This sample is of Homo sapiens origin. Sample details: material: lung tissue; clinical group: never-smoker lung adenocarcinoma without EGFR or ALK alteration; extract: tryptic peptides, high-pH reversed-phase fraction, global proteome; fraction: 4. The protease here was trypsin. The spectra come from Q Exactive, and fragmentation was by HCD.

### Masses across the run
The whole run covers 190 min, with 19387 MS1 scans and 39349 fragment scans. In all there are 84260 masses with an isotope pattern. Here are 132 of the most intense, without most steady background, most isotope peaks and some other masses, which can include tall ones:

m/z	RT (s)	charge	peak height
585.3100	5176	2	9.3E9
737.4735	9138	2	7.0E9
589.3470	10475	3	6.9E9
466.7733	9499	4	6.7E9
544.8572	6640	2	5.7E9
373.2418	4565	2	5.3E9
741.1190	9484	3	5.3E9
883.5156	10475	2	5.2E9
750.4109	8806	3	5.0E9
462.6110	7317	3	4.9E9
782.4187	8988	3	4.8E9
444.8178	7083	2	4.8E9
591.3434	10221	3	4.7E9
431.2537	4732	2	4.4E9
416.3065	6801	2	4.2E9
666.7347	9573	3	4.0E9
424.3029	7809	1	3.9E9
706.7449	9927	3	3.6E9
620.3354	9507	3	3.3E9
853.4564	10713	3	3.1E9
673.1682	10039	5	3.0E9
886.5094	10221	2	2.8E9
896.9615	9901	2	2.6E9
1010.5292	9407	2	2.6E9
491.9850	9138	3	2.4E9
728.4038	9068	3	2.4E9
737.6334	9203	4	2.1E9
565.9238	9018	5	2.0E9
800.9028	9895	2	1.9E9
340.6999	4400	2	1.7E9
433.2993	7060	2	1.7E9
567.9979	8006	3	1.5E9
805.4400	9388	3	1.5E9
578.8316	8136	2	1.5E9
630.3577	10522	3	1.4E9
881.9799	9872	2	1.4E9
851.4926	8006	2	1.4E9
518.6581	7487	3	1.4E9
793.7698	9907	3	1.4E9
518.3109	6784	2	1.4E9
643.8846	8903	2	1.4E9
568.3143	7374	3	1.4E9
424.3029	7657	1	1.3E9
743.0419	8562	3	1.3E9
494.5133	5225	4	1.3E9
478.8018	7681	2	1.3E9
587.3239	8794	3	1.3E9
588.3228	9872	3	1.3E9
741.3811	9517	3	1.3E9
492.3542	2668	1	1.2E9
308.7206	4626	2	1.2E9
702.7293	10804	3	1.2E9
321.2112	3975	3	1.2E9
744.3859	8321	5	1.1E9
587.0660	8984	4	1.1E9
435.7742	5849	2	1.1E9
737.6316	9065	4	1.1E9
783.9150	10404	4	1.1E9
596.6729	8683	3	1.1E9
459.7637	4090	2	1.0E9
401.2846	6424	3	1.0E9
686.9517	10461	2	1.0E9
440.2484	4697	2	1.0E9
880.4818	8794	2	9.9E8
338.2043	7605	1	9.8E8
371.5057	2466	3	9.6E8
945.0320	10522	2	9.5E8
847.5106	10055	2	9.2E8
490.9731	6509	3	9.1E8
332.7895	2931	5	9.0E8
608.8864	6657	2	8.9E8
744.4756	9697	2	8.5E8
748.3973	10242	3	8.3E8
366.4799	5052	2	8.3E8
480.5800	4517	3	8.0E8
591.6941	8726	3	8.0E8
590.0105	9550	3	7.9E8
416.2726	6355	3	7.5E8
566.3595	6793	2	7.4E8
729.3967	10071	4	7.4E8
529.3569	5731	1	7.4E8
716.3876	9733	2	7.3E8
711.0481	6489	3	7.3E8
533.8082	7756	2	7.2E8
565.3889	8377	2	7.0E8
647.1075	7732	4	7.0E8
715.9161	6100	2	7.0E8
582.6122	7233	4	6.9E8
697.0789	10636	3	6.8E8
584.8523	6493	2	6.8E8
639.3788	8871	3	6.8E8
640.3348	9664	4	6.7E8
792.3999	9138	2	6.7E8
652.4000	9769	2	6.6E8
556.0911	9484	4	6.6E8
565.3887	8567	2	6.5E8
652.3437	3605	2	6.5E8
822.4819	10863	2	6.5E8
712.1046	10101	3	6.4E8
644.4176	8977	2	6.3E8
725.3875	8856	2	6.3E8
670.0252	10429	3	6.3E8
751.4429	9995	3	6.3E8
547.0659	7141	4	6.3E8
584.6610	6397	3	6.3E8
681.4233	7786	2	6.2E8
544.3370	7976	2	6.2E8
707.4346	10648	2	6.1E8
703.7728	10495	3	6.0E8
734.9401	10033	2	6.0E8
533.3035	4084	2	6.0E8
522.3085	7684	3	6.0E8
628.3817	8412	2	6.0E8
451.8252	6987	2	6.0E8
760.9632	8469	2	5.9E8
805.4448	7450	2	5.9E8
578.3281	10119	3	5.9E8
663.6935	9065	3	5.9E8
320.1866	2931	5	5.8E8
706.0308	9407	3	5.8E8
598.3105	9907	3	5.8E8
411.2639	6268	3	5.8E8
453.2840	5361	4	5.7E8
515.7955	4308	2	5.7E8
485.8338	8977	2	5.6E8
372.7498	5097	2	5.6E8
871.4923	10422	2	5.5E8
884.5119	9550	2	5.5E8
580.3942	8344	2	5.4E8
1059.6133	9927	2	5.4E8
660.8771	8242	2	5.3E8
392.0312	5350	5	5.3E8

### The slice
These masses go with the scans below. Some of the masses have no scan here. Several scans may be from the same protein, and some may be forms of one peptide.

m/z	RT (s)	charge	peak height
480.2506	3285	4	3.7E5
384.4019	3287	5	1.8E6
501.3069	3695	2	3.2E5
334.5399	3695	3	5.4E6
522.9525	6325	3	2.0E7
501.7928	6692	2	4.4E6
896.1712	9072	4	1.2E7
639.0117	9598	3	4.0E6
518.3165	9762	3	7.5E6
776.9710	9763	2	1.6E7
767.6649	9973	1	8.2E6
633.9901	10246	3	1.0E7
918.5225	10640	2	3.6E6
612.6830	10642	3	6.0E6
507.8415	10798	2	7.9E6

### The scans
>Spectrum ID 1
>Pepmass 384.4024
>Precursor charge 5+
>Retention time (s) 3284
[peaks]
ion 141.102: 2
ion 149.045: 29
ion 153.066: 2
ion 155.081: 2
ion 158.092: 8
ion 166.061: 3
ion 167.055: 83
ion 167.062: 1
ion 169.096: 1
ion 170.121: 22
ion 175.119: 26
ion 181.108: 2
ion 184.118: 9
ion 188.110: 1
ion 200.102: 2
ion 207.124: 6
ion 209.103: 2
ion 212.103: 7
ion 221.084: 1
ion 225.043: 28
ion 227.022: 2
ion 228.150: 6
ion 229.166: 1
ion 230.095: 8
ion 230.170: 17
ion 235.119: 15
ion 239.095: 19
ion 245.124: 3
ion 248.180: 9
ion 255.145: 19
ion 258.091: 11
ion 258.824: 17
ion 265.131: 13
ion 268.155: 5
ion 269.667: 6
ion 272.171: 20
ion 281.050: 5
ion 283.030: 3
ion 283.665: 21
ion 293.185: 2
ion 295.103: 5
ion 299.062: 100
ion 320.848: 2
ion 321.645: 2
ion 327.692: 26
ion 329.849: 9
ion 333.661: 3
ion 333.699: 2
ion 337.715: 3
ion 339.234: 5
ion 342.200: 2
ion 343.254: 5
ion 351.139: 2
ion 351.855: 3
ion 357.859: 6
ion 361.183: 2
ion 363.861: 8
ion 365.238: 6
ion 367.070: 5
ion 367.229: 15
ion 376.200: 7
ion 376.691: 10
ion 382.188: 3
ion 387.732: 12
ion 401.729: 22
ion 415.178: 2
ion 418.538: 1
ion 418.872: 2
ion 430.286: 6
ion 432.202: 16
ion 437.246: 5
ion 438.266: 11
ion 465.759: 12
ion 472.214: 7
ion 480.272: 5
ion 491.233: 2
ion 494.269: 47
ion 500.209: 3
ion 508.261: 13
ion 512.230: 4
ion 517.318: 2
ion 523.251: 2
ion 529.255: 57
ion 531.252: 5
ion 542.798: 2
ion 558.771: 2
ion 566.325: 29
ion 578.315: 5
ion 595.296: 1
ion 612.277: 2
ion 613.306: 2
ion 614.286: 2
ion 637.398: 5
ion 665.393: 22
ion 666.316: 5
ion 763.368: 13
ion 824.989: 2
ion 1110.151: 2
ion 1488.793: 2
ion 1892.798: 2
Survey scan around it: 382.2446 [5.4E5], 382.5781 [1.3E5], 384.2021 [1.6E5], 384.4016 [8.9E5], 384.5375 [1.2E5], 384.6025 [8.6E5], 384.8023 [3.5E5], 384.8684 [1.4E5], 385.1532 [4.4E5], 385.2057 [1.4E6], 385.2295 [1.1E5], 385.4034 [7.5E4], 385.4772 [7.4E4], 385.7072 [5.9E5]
Rank 1: (tmt)-HAQVHAGGPAPHPC(cam)PR
Match probability: 99%
Annotated peaks: y1 175.12, y2 272.17, y3 432.20, y4 529.26, y4++ 265.13, y5 666.32, y5++ 333.66, y6 763.37, y6++ 382.19, y10++ 523.25, y11++ 558.77, y12+++ 418.54, b1 367.23, b1++ 184.12, b2 438.27, b3 566.33, b3++ 283.67, b4 665.39, b5++ 401.73, b5+++ 268.16, b6++ 437.25, b7++ 465.76, b8++ 494.27, b8+++ 329.85, b9++ 542.80, b10++ 578.32, y1-NH3 158.09, y2-NH3 255.15, y3-NH3 415.18, y4-NH3 512.23, a1 339.23, a4 637.40, internal PA-CO 141.10, internal GP 155.08, internal PA 169.10, internal HA-CO 181.11, internal AQ 200.10, internal PH-CO 207.12, internal HA 209.10, internal GGP 212.10, internal PC(cam)-CO 230.10, internal PH 235.12, internal PC(cam) 258.09, whole tag 230.17, y12+++ M+1 418.87

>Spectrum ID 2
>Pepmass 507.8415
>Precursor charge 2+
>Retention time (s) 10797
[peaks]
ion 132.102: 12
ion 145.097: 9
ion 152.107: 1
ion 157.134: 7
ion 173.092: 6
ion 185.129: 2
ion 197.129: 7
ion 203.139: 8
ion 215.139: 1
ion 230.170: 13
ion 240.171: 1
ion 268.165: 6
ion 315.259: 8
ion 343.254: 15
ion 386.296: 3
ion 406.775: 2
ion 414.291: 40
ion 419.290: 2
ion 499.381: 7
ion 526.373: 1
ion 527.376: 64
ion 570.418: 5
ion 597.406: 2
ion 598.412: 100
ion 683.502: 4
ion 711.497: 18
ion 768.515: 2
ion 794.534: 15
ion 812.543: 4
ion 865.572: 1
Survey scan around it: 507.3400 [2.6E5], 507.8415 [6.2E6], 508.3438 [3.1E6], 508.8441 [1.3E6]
Rank 1: (tmt)-IALALTAI
Match probability: 60%
Competing matches: (tmt)-LAIAITAL - 40%
Leucine and isoleucine cannot be told apart here.
Annotated peaks (best match): y1 132.10, y2 203.14, b1 343.25, b2 414.29, b3 527.38, b4 598.41, b5 711.50, b6 812.54, y2-H2O 185.13, b6-H2O 794.53, b7-H2O 865.57, a1 315.26, a2 386.30, a3 499.38, a4 570.42, a5 683.50, internal TA-CO 145.10, internal TA 173.09, internal LT-H2O 197.13, internal LT 215.14, whole tag 230.17

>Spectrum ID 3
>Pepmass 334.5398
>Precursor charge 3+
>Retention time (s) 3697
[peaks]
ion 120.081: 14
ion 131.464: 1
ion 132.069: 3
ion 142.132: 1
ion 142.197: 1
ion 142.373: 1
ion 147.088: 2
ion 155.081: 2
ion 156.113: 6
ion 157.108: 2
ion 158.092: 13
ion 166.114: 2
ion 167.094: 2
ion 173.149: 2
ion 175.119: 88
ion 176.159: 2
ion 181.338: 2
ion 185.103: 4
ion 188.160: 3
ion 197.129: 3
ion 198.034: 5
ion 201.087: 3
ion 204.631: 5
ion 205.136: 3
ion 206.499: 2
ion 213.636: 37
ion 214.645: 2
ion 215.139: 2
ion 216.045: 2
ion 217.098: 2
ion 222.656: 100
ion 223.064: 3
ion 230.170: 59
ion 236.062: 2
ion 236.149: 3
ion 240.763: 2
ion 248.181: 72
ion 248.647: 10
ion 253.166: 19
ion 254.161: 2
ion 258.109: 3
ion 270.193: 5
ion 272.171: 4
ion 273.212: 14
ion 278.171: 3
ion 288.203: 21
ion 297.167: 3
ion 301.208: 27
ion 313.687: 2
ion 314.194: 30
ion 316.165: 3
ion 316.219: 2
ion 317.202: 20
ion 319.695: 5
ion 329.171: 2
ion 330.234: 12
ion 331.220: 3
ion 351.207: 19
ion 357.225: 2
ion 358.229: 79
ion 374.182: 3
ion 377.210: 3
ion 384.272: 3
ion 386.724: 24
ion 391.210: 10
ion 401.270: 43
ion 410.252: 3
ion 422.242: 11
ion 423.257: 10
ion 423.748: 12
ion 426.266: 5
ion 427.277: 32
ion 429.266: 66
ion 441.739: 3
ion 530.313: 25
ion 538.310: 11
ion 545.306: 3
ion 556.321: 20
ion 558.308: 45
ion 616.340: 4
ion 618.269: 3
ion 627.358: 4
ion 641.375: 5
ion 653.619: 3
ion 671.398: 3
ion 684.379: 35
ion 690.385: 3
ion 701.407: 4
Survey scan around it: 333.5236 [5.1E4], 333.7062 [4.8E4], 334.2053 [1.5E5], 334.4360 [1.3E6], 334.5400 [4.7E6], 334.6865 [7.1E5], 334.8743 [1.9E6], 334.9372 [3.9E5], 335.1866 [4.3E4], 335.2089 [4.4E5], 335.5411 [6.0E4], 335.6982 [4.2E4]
Rank 1: (tmt)-AGAELRR
Match probability: 99%
Annotated peaks: y1 175.12, y2 331.22, y2++ 166.11, y3++ 222.66, y6 701.41, y6++ 351.21, b1 301.21, b2 358.23, b3 429.27, b4 558.31, b5 671.40, y1-H2O 157.11, y1-NH3 158.09, y2-NH3 314.19, y3-NH3 427.28, y4-NH3 556.32, y4-H2O++ 278.17, y5-NH3 627.36, y5-H2O++ 313.69, y6-NH3 684.38, a1 273.21, a2 330.23, a3 401.27, a4 530.31, internal AE 201.09, internal GAE 258.11, internal LR 270.19, whole tag 230.17

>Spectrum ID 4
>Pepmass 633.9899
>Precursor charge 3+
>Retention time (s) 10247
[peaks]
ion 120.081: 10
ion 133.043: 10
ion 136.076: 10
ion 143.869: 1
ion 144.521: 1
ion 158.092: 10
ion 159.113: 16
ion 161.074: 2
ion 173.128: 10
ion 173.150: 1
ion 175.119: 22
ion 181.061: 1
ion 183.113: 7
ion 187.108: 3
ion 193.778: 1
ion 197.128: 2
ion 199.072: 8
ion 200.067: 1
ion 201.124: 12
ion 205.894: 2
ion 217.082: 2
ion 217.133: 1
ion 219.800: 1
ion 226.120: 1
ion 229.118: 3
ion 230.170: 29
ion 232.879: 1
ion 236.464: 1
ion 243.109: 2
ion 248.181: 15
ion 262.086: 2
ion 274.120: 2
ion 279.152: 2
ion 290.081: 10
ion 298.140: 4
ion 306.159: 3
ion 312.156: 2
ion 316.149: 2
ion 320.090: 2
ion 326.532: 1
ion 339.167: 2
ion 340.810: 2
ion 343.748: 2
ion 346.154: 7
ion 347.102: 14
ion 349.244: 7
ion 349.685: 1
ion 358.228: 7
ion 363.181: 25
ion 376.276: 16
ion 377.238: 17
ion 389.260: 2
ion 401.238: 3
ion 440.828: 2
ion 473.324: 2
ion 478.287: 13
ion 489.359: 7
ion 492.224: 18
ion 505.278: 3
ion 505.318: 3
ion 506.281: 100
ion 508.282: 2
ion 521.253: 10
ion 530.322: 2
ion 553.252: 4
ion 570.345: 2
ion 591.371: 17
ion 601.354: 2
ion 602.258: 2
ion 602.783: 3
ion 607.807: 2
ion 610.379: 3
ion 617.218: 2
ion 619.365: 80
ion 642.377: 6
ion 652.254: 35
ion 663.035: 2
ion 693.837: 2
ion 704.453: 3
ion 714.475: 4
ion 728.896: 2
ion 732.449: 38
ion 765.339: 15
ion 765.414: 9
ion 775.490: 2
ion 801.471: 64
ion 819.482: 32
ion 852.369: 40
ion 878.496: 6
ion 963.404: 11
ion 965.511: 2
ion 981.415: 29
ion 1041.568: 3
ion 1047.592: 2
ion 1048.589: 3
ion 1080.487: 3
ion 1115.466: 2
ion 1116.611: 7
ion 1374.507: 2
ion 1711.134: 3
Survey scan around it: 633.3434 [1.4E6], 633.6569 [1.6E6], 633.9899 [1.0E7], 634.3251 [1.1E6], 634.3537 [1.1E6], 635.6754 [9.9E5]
Rank 1: (tmt)-FEILSVESLC(cam)EGMR isolated at M+1
Match probability: 99%
Annotated peaks: y1 175.12, y2 306.16, y3 363.18, y4 492.22, y5 652.25, y6 765.34, y7 852.37, y8 981.42, y9 1080.49, b1 377.24, b2 506.28, b3 619.37, b4 732.45, b5 819.48, b7 1047.59, y1-NH3 158.09, y3-NH3 346.15, y8-H2O 963.40, b3-H2O 601.35, b5-H2O 801.47, b8-H2O 1116.61, a1 349.24, a2 478.29, a3 591.37, a4 704.45, internal SV-CO 159.11, internal LS-CO 173.13, internal LS-H2O 183.11, internal SV 187.11, internal ES-H2O 199.07, internal LS 201.12, internal ES 217.08, internal VE 229.12, internal C(cam)E-CO 262.09, internal LC(cam) 274.12, internal C(cam)E 290.08, internal SVE-H2O 298.14, internal SVE 316.15, internal C(cam)EG 347.10, imm F 120.08, imm C(cam) 133.04, whole tag 230.17, b7 M+1 1048.59

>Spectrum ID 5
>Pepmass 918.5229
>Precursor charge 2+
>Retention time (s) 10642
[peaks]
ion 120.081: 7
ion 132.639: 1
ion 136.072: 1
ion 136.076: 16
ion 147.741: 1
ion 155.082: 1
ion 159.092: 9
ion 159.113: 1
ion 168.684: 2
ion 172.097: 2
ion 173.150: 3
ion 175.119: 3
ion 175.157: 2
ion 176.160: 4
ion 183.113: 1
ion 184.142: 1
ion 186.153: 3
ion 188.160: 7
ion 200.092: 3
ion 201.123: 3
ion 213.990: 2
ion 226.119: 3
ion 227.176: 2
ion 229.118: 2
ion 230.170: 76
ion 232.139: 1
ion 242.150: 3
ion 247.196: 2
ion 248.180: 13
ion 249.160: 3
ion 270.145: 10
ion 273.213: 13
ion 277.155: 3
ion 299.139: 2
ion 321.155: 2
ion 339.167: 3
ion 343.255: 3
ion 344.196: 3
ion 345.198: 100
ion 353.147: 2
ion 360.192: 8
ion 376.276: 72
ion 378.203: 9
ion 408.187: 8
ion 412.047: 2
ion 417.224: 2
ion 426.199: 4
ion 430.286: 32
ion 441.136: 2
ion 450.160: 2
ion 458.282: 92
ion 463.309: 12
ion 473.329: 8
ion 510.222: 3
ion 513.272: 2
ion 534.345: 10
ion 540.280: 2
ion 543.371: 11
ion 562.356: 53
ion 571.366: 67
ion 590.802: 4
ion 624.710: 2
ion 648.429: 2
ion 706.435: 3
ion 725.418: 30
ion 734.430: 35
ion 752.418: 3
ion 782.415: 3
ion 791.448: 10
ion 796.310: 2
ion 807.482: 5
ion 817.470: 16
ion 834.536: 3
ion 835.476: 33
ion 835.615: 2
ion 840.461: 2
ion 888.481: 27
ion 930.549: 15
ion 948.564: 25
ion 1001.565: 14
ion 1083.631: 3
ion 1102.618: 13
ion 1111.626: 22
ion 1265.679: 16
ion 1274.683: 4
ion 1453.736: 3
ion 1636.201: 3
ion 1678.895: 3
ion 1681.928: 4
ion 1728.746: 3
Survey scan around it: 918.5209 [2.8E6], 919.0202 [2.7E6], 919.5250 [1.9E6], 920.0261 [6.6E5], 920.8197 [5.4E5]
Rank 1: (tmt)-DLIYTLYYWK(tmt)
Match probability: 99%
Annotated peaks: y1 376.28, y2 562.36, y3 725.42, y4 888.48, y5 1001.57, y6 1102.62, y7 1265.68, b1 345.20, b2 458.28, b3 571.37, b4 734.43, b5 835.48, b6 948.56, b7 1111.63, b8 1274.68, b5-H2O 817.47, b6-H2O 930.55, a2 430.29, a3 543.37, a4 706.44, a5 807.48, a7 1083.63, internal LI 227.18, internal IY-CO 249.16, internal IY 277.16, internal IYT-H2O 360.19, internal IYT 378.20, imm Y 136.08, imm W 159.09, whole tag 230.17

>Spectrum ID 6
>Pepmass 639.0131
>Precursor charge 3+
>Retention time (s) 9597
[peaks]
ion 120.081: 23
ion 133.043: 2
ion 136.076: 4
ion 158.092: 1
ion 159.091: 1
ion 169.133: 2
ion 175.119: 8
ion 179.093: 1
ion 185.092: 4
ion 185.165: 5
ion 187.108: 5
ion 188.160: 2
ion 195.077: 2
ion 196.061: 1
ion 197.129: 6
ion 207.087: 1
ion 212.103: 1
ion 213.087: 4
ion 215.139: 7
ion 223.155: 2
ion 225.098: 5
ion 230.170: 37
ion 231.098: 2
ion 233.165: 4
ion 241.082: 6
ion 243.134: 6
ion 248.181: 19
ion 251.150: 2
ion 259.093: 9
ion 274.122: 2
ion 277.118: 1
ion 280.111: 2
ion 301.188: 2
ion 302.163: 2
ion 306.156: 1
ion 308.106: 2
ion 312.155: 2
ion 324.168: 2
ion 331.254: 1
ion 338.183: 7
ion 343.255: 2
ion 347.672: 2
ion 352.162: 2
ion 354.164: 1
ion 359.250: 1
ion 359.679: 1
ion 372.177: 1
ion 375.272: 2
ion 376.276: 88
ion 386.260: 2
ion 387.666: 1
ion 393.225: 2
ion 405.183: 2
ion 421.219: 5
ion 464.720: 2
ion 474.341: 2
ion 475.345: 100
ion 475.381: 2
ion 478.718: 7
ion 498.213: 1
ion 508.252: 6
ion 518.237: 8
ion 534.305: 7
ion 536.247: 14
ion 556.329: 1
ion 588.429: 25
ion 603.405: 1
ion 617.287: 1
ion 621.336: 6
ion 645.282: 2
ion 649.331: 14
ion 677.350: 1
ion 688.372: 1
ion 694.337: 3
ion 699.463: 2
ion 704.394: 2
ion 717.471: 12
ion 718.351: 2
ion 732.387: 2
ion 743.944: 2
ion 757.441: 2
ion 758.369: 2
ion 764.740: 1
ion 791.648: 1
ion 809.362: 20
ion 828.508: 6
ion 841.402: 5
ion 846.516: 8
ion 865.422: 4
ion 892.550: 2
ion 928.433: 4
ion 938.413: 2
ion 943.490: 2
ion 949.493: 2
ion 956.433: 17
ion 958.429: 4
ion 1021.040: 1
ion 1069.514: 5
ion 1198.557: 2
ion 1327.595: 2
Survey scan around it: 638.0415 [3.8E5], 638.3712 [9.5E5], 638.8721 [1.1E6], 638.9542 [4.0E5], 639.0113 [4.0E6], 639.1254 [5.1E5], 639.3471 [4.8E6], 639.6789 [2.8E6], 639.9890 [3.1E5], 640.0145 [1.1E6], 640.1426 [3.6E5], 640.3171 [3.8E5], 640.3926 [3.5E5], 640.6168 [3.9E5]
Rank 1: DPVSHIC(cam)FIEEIVK(tmt)
Match probability: 99%
Annotated peaks: y1 376.28, y2 475.35, y3 588.43, y4 717.47, y5 846.52, b2 213.09, b3 312.16, b5 536.25, b6 649.33, b7 809.36, b7++ 405.18, b8 956.43, b8++ 478.72, b9 1069.51, b10 1198.56, b11 1327.60, y1-NH3 359.25, y4-H2O 699.46, y5-H2O 828.51, b2-H2O 195.08, b5-H2O 518.24, b8-H2O 938.41, a2 185.09, a5 508.25, a6 621.34, a8 928.43, internal PV-CO 169.13, internal VS 187.11, internal PV 197.13, internal SH-H2O 207.09, internal IE-CO 215.14, internal HI-CO 223.16, internal SH 225.10, internal EE-CO 231.10, internal EE-H2O 241.08, internal IE 243.13, internal HI 251.15, internal EE 259.09, internal IC(cam) 274.12, internal C(cam)F-CO 280.11, internal VSH-H2O 306.16, internal C(cam)F 308.11, internal VSH 324.17, internal SHI 338.18, internal IEE-H2O 354.16, internal IEE 372.18, internal PVSH 421.22, internal SHIC(cam) 498.21, internal PVSHI 534.31, internal PVSHIC(cam) 694.34, imm F 120.08, imm C(cam) 133.04, whole tag 230.17

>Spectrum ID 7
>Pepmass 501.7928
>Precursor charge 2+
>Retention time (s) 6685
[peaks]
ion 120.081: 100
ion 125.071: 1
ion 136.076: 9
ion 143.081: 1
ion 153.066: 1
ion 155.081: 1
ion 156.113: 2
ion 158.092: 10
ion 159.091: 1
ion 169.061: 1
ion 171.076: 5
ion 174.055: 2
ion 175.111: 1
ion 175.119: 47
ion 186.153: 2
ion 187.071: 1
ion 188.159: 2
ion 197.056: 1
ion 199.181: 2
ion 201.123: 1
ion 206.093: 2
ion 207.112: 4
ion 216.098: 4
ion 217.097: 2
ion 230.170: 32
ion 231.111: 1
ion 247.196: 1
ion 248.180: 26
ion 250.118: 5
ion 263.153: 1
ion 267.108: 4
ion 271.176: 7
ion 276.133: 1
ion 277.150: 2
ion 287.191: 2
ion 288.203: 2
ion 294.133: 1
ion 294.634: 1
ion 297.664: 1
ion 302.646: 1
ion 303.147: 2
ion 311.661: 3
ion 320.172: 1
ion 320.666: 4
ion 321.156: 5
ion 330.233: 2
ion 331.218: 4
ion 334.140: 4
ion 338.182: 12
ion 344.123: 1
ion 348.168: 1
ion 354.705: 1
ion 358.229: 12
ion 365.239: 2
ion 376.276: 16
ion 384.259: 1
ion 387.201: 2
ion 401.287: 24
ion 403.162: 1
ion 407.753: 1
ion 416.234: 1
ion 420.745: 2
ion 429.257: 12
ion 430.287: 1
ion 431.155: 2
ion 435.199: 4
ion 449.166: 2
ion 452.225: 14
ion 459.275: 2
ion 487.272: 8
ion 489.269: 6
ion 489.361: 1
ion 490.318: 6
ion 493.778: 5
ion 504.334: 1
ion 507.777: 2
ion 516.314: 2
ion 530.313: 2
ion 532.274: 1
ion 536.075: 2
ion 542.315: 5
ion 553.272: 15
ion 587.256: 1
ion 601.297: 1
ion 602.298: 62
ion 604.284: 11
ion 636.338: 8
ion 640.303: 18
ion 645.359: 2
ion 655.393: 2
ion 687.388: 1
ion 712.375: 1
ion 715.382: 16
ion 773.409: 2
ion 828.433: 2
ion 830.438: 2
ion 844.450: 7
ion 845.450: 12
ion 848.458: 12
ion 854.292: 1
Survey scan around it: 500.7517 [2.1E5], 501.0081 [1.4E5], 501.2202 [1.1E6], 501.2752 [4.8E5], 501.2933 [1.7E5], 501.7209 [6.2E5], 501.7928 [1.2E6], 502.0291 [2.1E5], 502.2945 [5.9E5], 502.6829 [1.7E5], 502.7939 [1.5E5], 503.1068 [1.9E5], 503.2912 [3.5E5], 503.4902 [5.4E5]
Rank 1: (tmt)-GAEDLLR
Match probability: 99%
Annotated peaks: y1 175.12, y2 288.20, y3 401.29, y4 516.31, y5 645.36, b1 287.19, b2 358.23, b3 487.27, b4 602.30, b5 715.38, y1-NH3 158.09, y2-NH3 271.18, y3-NH3 384.26, a2 330.23, a3 459.28, a5 687.39, whole tag 230.17

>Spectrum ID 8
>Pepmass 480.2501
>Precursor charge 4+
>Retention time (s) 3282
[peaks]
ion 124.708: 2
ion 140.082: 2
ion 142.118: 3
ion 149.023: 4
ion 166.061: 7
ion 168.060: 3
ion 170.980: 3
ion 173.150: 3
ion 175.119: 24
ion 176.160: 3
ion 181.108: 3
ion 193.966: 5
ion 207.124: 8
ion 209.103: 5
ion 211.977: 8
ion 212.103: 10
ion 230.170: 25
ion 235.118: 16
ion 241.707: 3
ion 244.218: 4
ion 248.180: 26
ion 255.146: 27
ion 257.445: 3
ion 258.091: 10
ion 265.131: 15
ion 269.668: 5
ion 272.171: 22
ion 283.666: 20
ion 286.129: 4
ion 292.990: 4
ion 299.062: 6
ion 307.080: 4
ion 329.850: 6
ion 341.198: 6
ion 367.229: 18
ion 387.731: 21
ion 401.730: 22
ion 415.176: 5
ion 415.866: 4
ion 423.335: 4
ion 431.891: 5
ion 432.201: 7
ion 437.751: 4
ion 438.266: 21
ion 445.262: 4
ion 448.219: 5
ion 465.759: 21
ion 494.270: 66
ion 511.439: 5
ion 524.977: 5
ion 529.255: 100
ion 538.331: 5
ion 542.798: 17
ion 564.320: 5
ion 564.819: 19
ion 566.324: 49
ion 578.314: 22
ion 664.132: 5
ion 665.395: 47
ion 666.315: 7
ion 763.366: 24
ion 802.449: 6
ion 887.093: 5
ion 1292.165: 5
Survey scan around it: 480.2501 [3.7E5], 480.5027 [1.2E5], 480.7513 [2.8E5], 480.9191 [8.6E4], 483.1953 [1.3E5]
Same neutral mass as scan 1, in a different charge state and at about the same time. Recurring here: that scan's b10++, y1, y2, y3, y4, y4++, y5 and y6.
Rank 1: (tmt)-HAQVHAGGPAPHPC(cam)PR
Match probability: 99%
Annotated peaks: y1 175.12, y2 272.17, y3 432.20, y4 529.26, y4++ 265.13, y5 666.32, y6 763.37, b1 367.23, b2 438.27, b3 566.32, b3++ 283.67, b4 665.40, b5 802.45, b5++ 401.73, b7++ 465.76, b8++ 494.27, b8+++ 329.85, b9++ 542.80, b10++ 578.31, y2-NH3 255.15, y3-NH3 415.18, a3 538.33, internal HA-CO 181.11, internal PH-CO 207.12, internal HA 209.10, internal GGP 212.10, internal PH 235.12, internal PC(cam) 258.09, whole tag 230.17

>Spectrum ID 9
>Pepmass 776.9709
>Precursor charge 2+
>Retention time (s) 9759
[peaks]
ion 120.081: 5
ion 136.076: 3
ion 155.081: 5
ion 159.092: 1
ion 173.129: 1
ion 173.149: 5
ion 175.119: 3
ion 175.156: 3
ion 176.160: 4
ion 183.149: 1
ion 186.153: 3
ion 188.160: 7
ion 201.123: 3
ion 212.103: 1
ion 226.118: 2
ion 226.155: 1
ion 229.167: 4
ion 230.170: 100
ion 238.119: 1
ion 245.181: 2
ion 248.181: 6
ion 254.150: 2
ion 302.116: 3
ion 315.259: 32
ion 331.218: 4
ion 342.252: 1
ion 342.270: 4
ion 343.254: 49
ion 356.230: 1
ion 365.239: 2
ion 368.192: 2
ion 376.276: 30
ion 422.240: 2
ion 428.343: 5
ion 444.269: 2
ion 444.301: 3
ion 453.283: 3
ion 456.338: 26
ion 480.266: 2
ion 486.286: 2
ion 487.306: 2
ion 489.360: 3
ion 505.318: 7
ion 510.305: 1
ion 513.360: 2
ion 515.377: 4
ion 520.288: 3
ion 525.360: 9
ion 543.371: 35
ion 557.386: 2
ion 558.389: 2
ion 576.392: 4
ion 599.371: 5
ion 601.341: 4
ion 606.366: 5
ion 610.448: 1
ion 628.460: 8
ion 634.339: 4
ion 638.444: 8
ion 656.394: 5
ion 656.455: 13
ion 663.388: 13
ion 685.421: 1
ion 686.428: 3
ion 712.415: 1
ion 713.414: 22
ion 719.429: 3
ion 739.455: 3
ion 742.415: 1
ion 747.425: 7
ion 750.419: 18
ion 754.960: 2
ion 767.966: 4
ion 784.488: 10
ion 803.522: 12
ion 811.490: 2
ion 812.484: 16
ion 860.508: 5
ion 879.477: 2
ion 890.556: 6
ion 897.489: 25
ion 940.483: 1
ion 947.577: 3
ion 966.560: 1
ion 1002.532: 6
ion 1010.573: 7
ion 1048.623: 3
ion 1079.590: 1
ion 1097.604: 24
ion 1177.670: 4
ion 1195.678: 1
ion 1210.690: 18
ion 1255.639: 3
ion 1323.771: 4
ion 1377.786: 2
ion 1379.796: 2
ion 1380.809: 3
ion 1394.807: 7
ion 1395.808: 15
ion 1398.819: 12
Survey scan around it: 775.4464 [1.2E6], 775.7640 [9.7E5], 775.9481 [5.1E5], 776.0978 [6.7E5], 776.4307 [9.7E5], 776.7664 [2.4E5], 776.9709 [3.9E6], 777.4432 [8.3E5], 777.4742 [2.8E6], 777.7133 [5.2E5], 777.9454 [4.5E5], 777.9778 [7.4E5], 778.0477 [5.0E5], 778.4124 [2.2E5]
Rank 1: (tmt)-IISIFSGTEK(tmt)
Match probability: 99%
Annotated peaks: y1 376.28, y2 505.32, y3 606.37, y4 663.39, y5 750.42, y6 897.49, y7 1010.57, y8 1097.60, y9 1210.69, b1 343.25, b2 456.34, b3 543.37, b4 656.46, b5 803.52, b6 890.56, b7 947.58, b8 1048.62, b9 1177.67, y2-H2O 487.31, y6-H2O 879.48, y8-H2O 1079.59, b3-H2O 525.36, b4-H2O 638.44, a1 315.26, a2 428.34, a3 515.38, a4 628.46, prec-H2O++ 767.97, internal IS-CO 173.13, internal IS 201.12, imm F 120.08, whole tag 230.17

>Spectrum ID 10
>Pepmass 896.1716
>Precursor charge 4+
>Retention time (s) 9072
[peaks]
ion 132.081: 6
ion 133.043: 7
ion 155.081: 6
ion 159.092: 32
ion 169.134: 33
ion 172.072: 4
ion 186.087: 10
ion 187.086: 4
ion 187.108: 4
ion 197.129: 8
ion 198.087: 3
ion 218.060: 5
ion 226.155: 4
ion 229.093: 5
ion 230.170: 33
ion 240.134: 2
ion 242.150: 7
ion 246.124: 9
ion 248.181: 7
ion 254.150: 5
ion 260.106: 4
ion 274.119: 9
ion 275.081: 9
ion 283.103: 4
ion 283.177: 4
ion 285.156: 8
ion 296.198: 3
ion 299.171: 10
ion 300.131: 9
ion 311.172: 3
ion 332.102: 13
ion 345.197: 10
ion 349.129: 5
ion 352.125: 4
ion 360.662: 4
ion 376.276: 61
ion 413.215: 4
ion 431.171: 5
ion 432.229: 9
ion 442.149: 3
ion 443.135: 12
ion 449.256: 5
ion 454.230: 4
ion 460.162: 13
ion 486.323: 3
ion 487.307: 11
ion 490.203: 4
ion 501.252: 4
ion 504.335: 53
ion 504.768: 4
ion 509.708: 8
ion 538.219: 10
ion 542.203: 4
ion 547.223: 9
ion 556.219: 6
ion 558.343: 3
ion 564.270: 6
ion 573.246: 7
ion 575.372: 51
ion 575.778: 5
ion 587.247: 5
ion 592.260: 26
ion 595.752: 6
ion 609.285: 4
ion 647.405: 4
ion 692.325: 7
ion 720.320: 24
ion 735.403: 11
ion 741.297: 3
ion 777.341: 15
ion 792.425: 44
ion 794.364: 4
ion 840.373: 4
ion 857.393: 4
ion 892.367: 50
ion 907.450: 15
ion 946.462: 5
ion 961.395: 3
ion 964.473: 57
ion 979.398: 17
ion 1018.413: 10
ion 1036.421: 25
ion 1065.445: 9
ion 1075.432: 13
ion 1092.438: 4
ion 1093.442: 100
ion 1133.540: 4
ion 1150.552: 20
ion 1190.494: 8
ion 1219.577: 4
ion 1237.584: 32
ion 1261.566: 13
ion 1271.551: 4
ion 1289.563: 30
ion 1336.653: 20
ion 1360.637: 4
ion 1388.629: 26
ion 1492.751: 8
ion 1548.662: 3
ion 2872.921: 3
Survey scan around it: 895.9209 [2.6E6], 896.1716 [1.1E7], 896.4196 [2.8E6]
Rank 1: (tmt)-DSC(cam)QGDSGGPVVC(cam)NGQLQGVVSWGDGC(cam)AQK(tmt) isolated at M+1
Match probability: 90%
Competing matches: (tmt)-DSC(cam)QGDSGGPVVC(cam)N(deam)GQLQGVVSWGDGC(cam)AQK(tmt) - 5%
The 1 Da shift has two readings: isotope or deamidation.
Annotated peaks (best match): y1 376.28, y2 504.34, y3 575.37, y4 735.40, y5 792.43, y6 907.45, y6++ 454.23, y7 964.47, y8 1150.55, y8++ 575.78, y9 1237.58, y10 1336.65, y12 1492.75, b1 345.20, b2 432.23, b3 592.26, b4 720.32, b5 777.34, b6 892.37, b7 979.40, b8 1036.42, b9 1093.44, b10 1190.49, b11 1289.56, b12 1388.63, b13 1548.66, y2-H2O 486.32, y2-NH3 487.31, y3-NH3 558.34, y7-H2O 946.46, y9-H2O 1219.58, b7-H2O 961.40, b8-H2O 1018.41, b9-H2O 1075.43, b11-H2O 1271.55, a3 564.27, a4 692.33, a9 1065.45, a11 1261.57, a12 1360.64, internal GP 155.08, internal PV-CO 169.13, internal NG 172.07, internal QG 186.09, internal VS 187.11, internal PV 197.13, internal GC(cam) 218.06, internal QL 242.15, internal SW-CO 246.12, internal GPV 254.15, internal VC(cam) 260.11, internal SW 274.12, internal C(cam)N 275.08, internal QGV 285.16, internal PVV 296.20, internal GQL 299.17, internal NGQ 300.13, internal GGPV 311.17, internal C(cam)NG 332.10, internal NGQL 413.22, internal VC(cam)NG 431.17, internal C(cam)NGQ 460.16, imm C(cam) 133.04, imm W 159.09, whole tag 230.17

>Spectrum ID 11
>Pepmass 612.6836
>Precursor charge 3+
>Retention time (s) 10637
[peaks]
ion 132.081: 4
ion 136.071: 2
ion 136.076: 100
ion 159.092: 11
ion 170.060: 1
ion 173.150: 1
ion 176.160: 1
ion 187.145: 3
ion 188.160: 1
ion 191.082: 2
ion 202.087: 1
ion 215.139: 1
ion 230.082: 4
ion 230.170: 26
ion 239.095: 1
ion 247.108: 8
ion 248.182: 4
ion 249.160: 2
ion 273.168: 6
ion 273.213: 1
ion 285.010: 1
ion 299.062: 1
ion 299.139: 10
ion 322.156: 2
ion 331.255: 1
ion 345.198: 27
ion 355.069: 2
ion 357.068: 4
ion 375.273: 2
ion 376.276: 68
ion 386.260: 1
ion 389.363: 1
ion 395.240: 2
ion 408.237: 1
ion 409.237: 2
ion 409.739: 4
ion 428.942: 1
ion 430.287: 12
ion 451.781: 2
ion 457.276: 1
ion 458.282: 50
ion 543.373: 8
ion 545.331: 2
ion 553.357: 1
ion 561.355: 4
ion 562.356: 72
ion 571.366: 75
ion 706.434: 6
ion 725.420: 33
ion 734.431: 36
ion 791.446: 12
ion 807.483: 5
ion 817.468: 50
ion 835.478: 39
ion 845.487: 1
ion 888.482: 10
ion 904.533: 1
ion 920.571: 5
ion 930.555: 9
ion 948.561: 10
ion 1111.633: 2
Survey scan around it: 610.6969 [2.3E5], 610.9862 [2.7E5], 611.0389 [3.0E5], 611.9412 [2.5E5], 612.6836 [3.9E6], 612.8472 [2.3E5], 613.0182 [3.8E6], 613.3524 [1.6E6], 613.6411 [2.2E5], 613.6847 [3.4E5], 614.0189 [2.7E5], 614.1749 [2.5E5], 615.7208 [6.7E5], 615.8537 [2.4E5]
The same neutral mass as scan 5, at another charge and at about the same time. Shared peaks include that scan's b4, b5, b6, b7, y1, y2, y3 and y4.
Rank 1: (tmt)-DLIYTLYYWK(tmt)
Match probability: 99%
Annotated peaks: y1 376.28, y2 562.36, y3 725.42, y4 888.48, b1 345.20, b2 458.28, b3 571.37, b4 734.43, b5 835.48, b6 948.56, b7 1111.63, y2-NH3 545.33, y2-NH3++ 273.17, b3-H2O 553.36, b5-H2O 817.47, b6-H2O 930.56, a2 430.29, a3 543.37, a4 706.43, a5 807.48, a6 920.57, internal TL-CO 187.15, internal TL 215.14, imm Y 136.08, imm W 159.09, whole tag 230.17

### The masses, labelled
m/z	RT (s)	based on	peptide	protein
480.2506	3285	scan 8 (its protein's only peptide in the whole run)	(tmt)-HAQVHAGGPAPHPC(cam)PR	ZNF579 (rests on one peptide)
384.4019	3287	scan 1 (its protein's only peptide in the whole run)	(tmt)-HAQVHAGGPAPHPC(cam)PR	ZNF579 (rests on one peptide)
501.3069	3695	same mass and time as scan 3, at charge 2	(tmt)-AGAELRR	PFAS (or a close relative)
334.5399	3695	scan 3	(tmt)-AGAELRR	PFAS (or a close relative)
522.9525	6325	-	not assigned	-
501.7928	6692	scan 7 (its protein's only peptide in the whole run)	(tmt)-GAEDLLR	SNX15 (rests on one peptide)
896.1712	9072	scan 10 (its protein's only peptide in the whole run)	(tmt)-DSC(cam)QGDSGGPVVC(cam)NGQLQGVVSWGDGC(cam)AQK(tmt) isolated at M+1	PRSS1 (rests on one peptide)
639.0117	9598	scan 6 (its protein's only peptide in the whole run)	DPVSHIC(cam)FIEEIVK(tmt)	COG5 (rests on one peptide)
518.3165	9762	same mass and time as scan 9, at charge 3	(tmt)-IISIFSGTEK(tmt)	PAK2
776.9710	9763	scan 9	(tmt)-IISIFSGTEK(tmt)	PAK2
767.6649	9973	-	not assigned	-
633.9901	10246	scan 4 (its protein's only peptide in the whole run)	(tmt)-FEILSVESLC(cam)EGMR isolated at M+1	PDCD11 (rests on one peptide)
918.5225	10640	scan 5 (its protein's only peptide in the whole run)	(tmt)-DLIYTLYYWK(tmt)	F3 (rests on one peptide)
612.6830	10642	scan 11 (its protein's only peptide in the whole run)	(tmt)-DLIYTLYYWK(tmt)	F3 (rests on one peptide)
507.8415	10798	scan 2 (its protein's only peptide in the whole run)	(tmt)-IALALTAI (I or L uncertain)	SRRM2 (or a close relative) (rests on one peptide)